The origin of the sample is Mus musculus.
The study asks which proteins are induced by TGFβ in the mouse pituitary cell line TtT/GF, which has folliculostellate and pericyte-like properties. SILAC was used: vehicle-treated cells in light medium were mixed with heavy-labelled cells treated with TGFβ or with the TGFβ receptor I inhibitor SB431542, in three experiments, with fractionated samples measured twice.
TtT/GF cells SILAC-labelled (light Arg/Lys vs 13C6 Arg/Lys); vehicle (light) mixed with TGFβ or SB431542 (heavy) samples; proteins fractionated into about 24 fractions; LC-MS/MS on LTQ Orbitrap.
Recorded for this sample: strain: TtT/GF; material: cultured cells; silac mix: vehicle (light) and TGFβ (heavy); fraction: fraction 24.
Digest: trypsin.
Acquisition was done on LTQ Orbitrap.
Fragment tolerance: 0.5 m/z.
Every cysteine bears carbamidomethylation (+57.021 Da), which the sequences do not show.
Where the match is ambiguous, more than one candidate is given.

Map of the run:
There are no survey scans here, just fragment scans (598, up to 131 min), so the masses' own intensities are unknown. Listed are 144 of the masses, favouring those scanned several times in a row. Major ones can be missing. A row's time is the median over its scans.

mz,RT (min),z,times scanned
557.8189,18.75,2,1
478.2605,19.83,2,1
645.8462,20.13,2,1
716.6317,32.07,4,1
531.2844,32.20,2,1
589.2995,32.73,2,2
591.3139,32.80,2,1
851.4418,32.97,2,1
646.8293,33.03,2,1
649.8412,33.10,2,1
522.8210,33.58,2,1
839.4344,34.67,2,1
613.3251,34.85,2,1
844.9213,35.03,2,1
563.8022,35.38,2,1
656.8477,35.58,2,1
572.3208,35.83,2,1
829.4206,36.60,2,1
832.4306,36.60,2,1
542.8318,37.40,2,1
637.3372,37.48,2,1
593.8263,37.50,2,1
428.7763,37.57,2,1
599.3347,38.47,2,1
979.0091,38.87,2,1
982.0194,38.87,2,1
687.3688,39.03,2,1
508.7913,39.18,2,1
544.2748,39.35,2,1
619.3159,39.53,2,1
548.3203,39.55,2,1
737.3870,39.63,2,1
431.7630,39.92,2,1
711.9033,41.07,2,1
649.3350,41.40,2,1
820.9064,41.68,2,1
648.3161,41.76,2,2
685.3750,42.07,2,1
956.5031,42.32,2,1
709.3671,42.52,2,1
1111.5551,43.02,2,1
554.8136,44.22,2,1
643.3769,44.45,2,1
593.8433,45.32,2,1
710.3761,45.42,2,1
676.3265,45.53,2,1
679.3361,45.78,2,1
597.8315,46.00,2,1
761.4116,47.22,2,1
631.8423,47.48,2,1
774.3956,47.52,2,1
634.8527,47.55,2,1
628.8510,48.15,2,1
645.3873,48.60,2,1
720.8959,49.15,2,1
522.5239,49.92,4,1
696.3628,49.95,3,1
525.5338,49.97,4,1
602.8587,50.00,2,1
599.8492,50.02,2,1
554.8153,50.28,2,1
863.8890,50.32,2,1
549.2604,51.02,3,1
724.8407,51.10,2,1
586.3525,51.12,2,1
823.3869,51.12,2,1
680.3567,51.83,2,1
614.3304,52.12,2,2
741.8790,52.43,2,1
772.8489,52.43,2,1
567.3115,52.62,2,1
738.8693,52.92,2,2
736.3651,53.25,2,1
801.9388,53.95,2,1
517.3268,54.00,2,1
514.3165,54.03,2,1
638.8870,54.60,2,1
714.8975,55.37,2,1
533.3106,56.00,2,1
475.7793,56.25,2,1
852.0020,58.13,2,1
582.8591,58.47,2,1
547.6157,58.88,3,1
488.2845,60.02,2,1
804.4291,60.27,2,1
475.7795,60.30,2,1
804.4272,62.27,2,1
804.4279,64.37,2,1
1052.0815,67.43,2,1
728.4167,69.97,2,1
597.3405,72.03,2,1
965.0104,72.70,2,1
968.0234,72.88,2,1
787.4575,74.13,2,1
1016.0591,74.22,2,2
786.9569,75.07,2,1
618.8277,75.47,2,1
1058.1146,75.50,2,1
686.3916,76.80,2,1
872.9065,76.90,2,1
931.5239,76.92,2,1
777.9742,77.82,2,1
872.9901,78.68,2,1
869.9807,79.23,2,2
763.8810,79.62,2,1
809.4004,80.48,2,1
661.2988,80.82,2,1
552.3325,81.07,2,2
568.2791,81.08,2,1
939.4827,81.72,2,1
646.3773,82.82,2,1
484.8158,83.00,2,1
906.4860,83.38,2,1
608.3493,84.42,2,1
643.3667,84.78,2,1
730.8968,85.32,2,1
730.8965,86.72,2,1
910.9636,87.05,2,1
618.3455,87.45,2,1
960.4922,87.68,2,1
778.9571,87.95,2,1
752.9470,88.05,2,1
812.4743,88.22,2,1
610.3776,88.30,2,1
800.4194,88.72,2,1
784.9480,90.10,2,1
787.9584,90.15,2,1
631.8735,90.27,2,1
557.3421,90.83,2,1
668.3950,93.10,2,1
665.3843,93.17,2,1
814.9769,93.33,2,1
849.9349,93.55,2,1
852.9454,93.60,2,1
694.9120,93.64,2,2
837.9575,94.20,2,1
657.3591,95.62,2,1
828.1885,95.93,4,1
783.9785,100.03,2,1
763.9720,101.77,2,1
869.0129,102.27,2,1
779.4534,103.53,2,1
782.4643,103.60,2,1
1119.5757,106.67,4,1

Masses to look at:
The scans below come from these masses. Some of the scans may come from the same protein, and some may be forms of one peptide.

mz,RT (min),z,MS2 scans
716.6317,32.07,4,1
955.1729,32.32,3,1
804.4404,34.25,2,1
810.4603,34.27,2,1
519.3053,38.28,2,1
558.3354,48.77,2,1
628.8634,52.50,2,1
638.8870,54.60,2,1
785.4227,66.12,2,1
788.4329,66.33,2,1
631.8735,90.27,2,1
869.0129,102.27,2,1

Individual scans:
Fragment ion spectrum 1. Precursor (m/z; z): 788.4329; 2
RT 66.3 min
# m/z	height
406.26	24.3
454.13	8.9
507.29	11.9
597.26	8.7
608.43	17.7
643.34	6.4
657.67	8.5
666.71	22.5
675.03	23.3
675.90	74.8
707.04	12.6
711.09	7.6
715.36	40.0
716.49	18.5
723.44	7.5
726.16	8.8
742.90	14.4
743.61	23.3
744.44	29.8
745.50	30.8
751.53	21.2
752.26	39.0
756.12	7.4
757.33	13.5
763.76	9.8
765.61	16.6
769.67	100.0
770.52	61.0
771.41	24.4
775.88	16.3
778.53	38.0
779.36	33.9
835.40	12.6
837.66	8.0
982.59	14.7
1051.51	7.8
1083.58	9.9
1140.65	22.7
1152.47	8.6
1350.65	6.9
Best hit: GPAPLGTFQVTTPQR(+6.02)
Match confidence: 0.99
Protein: Delta(14)-sterol reductase LBR (Lbr, Q3U9G9)
Fragment annotation: y3 at 406.26; y4 at 507.29; y5 at 608.43; y12^2+ at 675.90; b8-H2O at 723.44; y7 at 835.40; y8 at 982.59; b11-H2O at 1051.51; y9 at 1083.58; y10 at 1140.65; y12 at 1350.65

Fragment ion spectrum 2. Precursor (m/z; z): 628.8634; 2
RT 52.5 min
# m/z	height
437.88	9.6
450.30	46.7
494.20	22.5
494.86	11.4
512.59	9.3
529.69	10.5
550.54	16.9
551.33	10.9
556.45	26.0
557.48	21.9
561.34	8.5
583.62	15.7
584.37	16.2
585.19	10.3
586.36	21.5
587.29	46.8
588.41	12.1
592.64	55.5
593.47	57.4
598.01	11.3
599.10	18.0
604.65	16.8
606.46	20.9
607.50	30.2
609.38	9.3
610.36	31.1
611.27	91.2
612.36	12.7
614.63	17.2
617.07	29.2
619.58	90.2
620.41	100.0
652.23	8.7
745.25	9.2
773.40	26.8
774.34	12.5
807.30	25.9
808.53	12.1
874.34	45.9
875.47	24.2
Best hit: VGIITWHPTAR(+6.02)
Match confidence: 0.99
Protein: Coronin-1B (Coro1b, Q9WUM3)
Fragment annotation: y7^2+ at 437.88; y4 at 450.30; y5 at 587.29; y5 isotope at 588.41; prec-H2O^2+ at 619.58; y6 at 773.40; y6 isotope at 774.34; b7 at 807.30; y7 at 874.34; y7 isotope at 875.47

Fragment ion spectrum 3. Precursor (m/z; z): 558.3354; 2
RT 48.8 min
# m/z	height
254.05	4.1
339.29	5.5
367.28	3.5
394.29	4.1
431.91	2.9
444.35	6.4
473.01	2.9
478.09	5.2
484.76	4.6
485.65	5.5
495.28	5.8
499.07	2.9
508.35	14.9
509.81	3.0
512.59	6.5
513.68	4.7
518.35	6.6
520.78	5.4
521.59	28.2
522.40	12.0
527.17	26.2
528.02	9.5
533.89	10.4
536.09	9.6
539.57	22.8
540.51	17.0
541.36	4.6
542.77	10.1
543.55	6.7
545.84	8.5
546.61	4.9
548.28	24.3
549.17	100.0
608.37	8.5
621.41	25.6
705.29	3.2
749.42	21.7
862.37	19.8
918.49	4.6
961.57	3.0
Best hit: GPVLQLNNVR(+6.02)
Match confidence: 0.99
Protein: Cell surface glycoprotein MUC18 (Mcam, Q8R2Y2)
Fragment annotation: b3 at 254.05; a4 at 339.29; b4 at 367.28; y3 at 394.29; y7^2+ at 431.91; b5 at 495.28; y4 at 508.35; prec-H2O^2+ at 549.17; b6 at 608.37; y5 at 621.41; b7-NH3 at 705.29; y6 at 749.42; y7 at 862.37; b9-NH3 at 918.49; y8 at 961.57

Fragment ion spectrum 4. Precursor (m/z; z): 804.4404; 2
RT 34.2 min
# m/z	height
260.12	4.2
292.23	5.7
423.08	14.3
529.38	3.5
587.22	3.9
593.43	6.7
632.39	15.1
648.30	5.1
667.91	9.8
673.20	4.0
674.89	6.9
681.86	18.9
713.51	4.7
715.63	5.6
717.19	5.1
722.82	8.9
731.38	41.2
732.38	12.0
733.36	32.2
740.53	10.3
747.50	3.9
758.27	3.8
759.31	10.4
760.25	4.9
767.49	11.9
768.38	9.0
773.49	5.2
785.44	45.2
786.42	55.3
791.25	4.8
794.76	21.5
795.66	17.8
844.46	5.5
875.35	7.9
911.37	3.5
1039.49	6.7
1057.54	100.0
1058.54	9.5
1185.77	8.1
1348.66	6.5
Best hit: CVYKPVQPGPHVVK
Match confidence: 0.99
Protein: Filamin-B (Flnb, Q80X90)
Fragment annotation: b2 at 260.12; b3 at 423.08; y10^2+ at 529.38; y11^2+ at 593.43; b11^2+ at 632.39; b5 at 648.30; y12^2+ at 674.89; b12^2+ at 681.86; b13^2+ at 731.38; y7 at 733.36; b6 at 747.50; y8-NH3 at 844.46; b7 at 875.35; y10-H2O at 1039.49; y10 at 1057.54; y10 isotope at 1058.54; y11 at 1185.77; y12 at 1348.66

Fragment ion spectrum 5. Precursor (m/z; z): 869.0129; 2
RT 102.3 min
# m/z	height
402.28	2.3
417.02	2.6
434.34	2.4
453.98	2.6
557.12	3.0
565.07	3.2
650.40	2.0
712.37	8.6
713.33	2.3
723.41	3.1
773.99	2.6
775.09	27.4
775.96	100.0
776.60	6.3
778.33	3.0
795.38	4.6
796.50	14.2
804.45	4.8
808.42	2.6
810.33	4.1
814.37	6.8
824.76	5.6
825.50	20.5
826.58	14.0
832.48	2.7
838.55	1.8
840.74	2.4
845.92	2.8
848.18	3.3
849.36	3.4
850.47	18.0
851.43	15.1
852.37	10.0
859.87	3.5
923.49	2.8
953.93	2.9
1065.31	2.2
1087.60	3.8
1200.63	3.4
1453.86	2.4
Best hit: VSPPGVLCLPVLNIPR(+6.02)
Match confidence: 0.75
Protein: Protein prune homolog 2 (Prune2, Q52KR3), if the peptide is right
Fragment annotation: b7 at 650.40; y14^2+ at 775.96; y7-H2O at 796.50; b8 at 810.33; y7 at 814.37; prec-H2O^2+ at 859.87; b9 at 923.49; y9 at 1087.60; y10 at 1200.63; y13 at 1453.86

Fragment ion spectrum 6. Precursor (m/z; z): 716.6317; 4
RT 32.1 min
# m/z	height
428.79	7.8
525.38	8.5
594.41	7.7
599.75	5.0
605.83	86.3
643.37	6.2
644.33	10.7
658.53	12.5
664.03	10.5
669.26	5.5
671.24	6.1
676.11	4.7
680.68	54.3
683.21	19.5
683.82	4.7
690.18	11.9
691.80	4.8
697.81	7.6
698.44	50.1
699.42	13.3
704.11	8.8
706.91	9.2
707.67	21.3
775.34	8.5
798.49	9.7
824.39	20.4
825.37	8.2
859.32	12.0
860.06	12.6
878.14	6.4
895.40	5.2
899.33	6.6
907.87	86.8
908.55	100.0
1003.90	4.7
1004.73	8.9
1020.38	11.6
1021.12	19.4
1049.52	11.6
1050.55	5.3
Best hit: K(+6.02)PPAAPQQPQPPAPHPPQHPQNQAHR(+6.02)
Match confidence: 0.90
Protein: Cytoskeleton-associated protein 4 (Ckap4, Q8BMK4)
Fragment annotation: y7^2+ at 428.79; b10^2+ at 525.38; y16^3+ at 605.83; y18^3+ at 680.68; y13^2+ or b15^2+ at 775.34; y21^3+ at 798.49; b8 at 824.39; b8 isotope at 825.37; y15^2+ at 859.32; y16^2+ at 907.87; b19^2+ at 1004.73; y18^2+ at 1020.38; b10 at 1049.52; b10 isotope at 1050.55

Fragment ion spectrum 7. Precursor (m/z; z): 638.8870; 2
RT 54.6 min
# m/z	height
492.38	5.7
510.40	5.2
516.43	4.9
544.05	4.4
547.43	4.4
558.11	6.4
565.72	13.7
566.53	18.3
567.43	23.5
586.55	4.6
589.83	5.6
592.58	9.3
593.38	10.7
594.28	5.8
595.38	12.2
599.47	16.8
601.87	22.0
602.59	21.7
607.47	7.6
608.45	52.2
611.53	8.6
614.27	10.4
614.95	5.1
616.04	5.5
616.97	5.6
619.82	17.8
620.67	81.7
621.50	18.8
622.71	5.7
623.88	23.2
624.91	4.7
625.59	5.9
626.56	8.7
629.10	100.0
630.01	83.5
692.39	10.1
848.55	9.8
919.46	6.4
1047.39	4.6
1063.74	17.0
Best hit: NVGSAGVTVVIVR(+6.02)
Match confidence: 0.50
Protein: Phosphoserine aminotransferase (Psat1, Q99K85), if the peptide is right
Fragment annotation: y4 at 492.38; y6 at 692.39; y8 at 848.55; y9 at 919.46; y11 at 1063.74

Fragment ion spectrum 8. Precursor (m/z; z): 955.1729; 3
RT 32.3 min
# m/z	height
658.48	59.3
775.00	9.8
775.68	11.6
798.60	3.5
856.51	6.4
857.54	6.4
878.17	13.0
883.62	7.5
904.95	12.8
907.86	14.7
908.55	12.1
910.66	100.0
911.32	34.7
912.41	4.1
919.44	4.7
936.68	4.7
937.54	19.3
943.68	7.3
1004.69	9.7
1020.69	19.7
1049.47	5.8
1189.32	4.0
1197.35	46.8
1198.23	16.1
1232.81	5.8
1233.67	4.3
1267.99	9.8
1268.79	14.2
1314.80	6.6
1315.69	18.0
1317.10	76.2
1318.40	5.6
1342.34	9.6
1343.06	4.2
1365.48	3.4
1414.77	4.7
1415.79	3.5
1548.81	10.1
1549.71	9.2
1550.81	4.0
The same neutral mass as scan 6, at another charge and at about the same time. The peaks in common include scan 6's b10, b19^2+, y16^2+, y18^2+ and y21^3+.
Best hit: K(+6.02)PPAAPQQPQPPAPHPPQHPQNQAHR(+6.02)
Match confidence: 0.90
Protein: Cytoskeleton-associated protein 4 (Ckap4, Q8BMK4)
Fragment annotation: b15^2+ at 775.00; y13^2+ at 775.68; y21^3+ at 798.60; y7 at 856.51; y24^3+ at 878.17; y16^2+ at 907.86; y25^3+ at 910.66; b19^2+ at 1004.69; y18^2+ at 1020.69; b10 at 1049.47; y21^2+ at 1197.35; y22^2+ at 1232.81; y23^2+ at 1267.99; b13 at 1314.80; y11 at 1315.69; y24^2+ at 1317.10; b25^2+ at 1342.34; y25^2+ at 1365.48; b15 at 1548.81

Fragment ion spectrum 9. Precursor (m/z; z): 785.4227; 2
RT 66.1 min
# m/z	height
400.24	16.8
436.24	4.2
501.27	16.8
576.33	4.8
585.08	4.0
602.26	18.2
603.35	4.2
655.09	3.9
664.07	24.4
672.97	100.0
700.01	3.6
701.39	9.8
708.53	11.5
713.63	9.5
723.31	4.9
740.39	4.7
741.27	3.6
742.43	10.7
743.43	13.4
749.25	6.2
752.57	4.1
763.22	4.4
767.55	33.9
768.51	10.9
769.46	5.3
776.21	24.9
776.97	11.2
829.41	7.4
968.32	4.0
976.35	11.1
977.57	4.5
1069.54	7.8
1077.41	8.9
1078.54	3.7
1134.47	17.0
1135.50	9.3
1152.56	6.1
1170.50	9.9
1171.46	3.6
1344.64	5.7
Against scan 1, the neutral mass is about 6.02 Da lighter. Moved by the same mass: that scan's y3 to 400.24, y4 to 501.27, y5 to 602.26, y7 to 829.41, y8 to 976.35.
Best hit: GPAPLGTFQVTTPQR
Match confidence: 0.99
Protein: Delta(14)-sterol reductase LBR (Lbr, Q3U9G9)
Fragment annotation: y3 at 400.24; b5 at 436.24; y4 at 501.27; b7-H2O at 576.33; y5 at 602.26; y5 isotope at 603.35; y12-H2O^2+ at 664.07; y12^2+ at 672.97; y6 at 701.39; y13^2+ at 708.53; b8-H2O at 723.31; prec-H2O^2+ at 776.21; y7 at 829.41; b10 at 968.32; y8 at 976.35; b11 at 1069.54; y9 at 1077.41; y9 isotope at 1078.54; y10 at 1134.47; y10 isotope at 1135.50; b12-H2O at 1152.56; b12 at 1170.50; b12 isotope at 1171.46; y12 at 1344.64

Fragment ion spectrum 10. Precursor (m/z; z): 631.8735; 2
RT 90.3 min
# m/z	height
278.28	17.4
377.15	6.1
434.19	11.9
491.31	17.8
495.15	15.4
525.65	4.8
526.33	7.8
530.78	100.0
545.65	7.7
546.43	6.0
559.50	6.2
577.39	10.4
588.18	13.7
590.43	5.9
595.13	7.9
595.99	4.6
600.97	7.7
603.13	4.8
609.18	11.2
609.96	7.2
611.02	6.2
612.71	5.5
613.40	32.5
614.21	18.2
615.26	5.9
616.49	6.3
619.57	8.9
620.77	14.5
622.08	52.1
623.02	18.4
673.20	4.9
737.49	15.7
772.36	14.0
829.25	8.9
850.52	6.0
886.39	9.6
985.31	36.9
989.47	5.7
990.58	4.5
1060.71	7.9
Best hit: AMPLIFVGGVPR(+6.02)
Match confidence: 0.99
Protein: Protein-tyrosine sulfotransferase 2 (Tpst2, O88856)
Fragment annotation: y2 at 278.28; y3 at 377.15; y4 at 434.19; y5 at 491.31; b5 at 526.33; y10^2+ at 530.78; y6 at 590.43; b6 at 673.20; y7 at 737.49; b7 at 772.36; b8 at 829.25; y8 at 850.52; b9 at 886.39; b10 at 985.31; y10 at 1060.71

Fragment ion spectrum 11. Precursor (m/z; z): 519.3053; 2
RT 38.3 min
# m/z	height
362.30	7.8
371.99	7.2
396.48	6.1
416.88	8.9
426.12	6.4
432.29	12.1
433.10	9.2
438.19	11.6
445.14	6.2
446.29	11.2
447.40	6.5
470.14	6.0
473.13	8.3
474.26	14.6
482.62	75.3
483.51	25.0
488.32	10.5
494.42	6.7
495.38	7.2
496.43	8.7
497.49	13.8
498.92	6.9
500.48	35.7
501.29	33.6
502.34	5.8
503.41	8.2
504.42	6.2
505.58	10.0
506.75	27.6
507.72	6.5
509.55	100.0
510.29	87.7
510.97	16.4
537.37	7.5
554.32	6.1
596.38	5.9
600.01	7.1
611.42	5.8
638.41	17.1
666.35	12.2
Best hit: ATNLTVSAVR(+6.02)
Match confidence: 0.95
Protein: Carnitine O-palmitoyltransferase 2, mitochondrial (Cpt2, P52825)
Fragment annotation: y4 at 438.19; prec-H2O^2+ at 510.29; y5 at 537.37; y6 at 638.41

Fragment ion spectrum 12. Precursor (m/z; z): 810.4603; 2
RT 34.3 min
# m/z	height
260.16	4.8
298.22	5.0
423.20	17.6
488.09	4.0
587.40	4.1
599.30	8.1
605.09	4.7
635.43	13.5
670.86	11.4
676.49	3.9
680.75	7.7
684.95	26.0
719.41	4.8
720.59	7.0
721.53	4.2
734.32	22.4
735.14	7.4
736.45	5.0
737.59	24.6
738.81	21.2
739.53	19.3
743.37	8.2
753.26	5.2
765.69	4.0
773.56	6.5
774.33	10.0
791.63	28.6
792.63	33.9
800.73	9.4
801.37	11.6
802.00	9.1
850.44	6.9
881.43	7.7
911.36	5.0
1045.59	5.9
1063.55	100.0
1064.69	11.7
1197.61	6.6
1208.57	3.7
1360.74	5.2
Compared with scan 4, the neutral mass is about 12.04 Da heavier. The peaks in common include that scan's b2 and b3. Shifted by that mass, divided by the ion's charge: that scan's y11 to 1197.61, y11^2+ to 599.30, y12 to 1360.74, y12^2+ to 680.75.
Best hit: CVYK(+6.02)PVQPGPHVVK(+6.02)
Match confidence: 0.99
Protein: Filamin-B (Flnb, Q80X90)
Fragment annotation: b2 at 260.16; b3 at 423.20; y4 at 488.09; y11^2+ at 599.30; b11^2+ at 635.43; y12^2+ at 680.75; b12^2+ at 684.95; b13^2+ at 734.32; b6-NH3 at 736.45; y7 at 739.53; b6 at 753.26; prec-H2O^2+ at 801.37; y8-NH3 at 850.44; b7 at 881.43; y10-H2O at 1045.59; y10 at 1063.55; y10 isotope at 1064.69; y11 at 1197.61; y12 at 1360.74

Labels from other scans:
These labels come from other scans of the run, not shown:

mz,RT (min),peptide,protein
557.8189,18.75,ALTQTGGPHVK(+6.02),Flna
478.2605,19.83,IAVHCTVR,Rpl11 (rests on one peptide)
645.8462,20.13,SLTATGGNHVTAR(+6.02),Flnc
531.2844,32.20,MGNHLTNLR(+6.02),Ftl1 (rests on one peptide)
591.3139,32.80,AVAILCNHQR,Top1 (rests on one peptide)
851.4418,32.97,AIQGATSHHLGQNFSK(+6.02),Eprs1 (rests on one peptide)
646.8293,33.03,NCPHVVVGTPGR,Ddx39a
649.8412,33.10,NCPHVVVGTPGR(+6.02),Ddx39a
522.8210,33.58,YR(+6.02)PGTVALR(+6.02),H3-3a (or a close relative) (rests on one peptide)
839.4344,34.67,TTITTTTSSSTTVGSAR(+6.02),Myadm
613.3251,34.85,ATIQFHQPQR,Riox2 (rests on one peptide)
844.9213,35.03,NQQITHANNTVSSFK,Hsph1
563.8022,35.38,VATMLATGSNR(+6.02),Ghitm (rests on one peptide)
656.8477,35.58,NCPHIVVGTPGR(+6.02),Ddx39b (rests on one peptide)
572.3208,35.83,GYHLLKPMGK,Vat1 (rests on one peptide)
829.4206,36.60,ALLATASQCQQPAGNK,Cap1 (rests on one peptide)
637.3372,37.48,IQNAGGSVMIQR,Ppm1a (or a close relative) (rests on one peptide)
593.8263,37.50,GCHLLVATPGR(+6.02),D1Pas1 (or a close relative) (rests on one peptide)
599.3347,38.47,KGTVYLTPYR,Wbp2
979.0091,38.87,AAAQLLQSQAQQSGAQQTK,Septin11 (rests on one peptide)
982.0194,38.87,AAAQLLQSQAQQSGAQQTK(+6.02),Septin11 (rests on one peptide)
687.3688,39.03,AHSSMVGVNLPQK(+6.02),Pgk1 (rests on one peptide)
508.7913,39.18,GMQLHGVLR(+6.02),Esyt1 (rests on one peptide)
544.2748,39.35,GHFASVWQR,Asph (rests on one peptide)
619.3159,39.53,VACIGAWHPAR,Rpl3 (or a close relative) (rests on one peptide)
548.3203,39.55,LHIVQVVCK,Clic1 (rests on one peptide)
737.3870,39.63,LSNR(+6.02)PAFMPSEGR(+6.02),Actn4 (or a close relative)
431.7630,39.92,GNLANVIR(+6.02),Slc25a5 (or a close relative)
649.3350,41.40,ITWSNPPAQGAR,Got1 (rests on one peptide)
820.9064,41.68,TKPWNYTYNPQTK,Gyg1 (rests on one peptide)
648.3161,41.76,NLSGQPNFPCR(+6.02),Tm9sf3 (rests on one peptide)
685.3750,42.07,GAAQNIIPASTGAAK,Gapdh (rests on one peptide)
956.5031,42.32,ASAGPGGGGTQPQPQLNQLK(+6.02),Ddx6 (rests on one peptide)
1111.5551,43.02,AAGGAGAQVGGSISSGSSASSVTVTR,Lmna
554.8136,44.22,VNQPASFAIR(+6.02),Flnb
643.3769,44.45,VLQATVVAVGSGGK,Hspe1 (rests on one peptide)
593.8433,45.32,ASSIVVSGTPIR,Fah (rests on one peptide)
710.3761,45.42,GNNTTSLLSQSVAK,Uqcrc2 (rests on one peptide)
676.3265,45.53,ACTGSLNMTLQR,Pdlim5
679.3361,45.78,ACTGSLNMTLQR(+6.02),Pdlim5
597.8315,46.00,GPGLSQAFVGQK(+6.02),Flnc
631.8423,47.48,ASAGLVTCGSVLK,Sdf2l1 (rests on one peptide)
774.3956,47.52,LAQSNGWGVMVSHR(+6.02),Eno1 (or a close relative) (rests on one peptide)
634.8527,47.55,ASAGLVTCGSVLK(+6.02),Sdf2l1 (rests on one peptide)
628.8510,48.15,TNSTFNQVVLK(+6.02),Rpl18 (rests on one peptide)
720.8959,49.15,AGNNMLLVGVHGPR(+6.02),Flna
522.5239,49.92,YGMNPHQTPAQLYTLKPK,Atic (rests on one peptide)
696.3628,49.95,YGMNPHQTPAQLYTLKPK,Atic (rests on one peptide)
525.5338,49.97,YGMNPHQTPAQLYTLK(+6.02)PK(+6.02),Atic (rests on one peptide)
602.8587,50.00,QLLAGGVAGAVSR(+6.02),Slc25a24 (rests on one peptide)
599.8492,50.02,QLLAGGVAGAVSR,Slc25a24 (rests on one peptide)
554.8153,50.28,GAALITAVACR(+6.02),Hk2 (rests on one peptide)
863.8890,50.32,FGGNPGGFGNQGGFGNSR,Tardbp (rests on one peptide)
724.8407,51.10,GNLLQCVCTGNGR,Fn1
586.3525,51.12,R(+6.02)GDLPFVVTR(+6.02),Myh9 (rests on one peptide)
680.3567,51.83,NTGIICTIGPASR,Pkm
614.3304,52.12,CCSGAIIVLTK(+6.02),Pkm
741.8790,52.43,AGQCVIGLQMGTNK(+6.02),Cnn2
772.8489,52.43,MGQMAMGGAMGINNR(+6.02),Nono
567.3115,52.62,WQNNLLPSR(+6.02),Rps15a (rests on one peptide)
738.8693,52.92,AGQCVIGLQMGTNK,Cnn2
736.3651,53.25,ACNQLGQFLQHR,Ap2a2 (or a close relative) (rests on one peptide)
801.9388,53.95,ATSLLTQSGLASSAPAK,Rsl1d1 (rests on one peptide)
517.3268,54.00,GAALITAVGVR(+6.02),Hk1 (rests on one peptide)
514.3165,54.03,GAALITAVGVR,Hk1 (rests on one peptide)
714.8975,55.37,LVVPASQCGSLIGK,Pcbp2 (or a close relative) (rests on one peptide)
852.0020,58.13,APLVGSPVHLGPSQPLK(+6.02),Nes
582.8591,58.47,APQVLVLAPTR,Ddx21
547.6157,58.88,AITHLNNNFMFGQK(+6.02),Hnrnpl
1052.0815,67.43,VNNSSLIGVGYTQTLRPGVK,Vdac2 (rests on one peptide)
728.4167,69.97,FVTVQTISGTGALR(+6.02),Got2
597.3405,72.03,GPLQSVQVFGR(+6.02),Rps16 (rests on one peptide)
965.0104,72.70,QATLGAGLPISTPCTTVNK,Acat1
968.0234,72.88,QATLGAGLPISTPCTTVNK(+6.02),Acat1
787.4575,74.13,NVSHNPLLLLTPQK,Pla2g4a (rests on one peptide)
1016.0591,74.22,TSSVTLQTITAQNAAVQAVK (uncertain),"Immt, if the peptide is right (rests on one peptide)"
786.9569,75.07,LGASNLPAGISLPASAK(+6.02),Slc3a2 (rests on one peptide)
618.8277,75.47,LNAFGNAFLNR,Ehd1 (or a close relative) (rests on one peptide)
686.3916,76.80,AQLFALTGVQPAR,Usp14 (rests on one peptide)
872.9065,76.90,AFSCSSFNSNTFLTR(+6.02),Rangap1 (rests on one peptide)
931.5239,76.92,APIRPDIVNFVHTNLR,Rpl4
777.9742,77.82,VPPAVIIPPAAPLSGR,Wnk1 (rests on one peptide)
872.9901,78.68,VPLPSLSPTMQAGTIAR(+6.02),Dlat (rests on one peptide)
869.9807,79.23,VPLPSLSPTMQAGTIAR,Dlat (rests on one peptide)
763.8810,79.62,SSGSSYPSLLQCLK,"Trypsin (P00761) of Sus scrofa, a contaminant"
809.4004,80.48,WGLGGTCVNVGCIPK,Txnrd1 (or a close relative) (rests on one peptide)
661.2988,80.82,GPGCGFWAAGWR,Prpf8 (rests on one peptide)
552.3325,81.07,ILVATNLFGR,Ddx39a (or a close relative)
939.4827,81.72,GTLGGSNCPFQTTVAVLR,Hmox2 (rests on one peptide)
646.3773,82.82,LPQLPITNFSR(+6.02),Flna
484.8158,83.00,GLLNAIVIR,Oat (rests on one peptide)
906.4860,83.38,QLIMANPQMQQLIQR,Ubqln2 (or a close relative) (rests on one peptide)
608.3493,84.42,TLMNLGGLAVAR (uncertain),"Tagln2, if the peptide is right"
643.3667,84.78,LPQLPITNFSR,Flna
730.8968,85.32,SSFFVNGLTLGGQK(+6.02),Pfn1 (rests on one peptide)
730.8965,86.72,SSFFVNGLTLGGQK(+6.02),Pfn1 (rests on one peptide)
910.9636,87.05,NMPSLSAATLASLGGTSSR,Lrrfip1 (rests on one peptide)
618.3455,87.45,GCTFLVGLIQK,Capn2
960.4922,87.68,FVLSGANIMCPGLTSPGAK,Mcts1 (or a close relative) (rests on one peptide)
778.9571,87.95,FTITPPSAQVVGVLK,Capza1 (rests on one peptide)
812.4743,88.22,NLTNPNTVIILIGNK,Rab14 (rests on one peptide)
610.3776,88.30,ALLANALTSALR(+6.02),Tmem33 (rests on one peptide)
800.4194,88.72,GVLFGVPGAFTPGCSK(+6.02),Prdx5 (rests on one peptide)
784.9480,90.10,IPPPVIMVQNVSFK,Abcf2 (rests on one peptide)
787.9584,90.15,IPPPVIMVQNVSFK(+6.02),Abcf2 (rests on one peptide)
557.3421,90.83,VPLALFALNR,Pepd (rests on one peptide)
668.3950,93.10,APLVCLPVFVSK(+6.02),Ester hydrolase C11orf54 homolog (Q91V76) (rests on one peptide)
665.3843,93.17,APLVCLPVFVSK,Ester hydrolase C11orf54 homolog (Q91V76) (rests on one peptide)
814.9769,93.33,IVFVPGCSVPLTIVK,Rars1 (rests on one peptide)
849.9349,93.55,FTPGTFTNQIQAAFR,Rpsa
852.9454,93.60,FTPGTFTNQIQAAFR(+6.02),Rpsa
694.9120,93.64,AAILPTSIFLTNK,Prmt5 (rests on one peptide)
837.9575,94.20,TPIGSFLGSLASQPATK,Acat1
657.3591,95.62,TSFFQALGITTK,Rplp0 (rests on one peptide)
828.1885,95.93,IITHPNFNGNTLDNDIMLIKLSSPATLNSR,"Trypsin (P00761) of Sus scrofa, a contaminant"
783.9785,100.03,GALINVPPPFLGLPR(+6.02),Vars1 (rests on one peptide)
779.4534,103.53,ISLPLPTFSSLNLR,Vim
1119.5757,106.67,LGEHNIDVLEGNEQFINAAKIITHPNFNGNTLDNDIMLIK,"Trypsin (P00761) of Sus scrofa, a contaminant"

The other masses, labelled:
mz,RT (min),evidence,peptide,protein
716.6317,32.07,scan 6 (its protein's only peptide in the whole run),K(+6.02)PPAAPQQPQPPAPHPPQHPQNQAHR(+6.02),Ckap4 (rests on one peptide)
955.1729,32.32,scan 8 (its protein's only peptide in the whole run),K(+6.02)PPAAPQQPQPPAPHPPQHPQNQAHR(+6.02),Ckap4 (rests on one peptide)
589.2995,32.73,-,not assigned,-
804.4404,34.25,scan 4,CVYKPVQPGPHVVK,Flnb
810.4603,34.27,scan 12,CVYK(+6.02)PVQPGPHVVK(+6.02),Flnb
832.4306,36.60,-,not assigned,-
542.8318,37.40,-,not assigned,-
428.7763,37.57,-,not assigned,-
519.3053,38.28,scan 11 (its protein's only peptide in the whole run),ATNLTVSAVR(+6.02),Cpt2 (rests on one peptide)
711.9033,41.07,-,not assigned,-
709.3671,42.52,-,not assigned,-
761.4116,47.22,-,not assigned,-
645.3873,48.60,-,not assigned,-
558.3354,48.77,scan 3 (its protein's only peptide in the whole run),GPVLQLNNVR(+6.02),Mcam (rests on one peptide)
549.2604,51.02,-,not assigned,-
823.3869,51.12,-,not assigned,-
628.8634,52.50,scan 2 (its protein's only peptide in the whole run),VGIITWHPTAR(+6.02),Coro1b (rests on one peptide)
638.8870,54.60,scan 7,NVGSAGVTVVIVR(+6.02) (only a guess),"Psat1, if the peptide is right"
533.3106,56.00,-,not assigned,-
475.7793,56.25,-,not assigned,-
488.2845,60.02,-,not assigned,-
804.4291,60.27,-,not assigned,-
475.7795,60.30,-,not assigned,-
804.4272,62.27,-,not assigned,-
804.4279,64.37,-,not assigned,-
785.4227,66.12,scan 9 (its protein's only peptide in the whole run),GPAPLGTFQVTTPQR,Lbr (rests on one peptide)
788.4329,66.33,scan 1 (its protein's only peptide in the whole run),GPAPLGTFQVTTPQR(+6.02),Lbr (rests on one peptide)
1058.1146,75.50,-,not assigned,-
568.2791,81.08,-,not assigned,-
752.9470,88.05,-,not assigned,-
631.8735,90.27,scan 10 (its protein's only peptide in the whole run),AMPLIFVGGVPR(+6.02),Tpst2 (rests on one peptide)
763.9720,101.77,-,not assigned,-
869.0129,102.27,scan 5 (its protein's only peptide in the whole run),VSPPGVLCLPVLNIPR(+6.02) (uncertain),"Prune2, if the peptide is right (rests on one peptide)"
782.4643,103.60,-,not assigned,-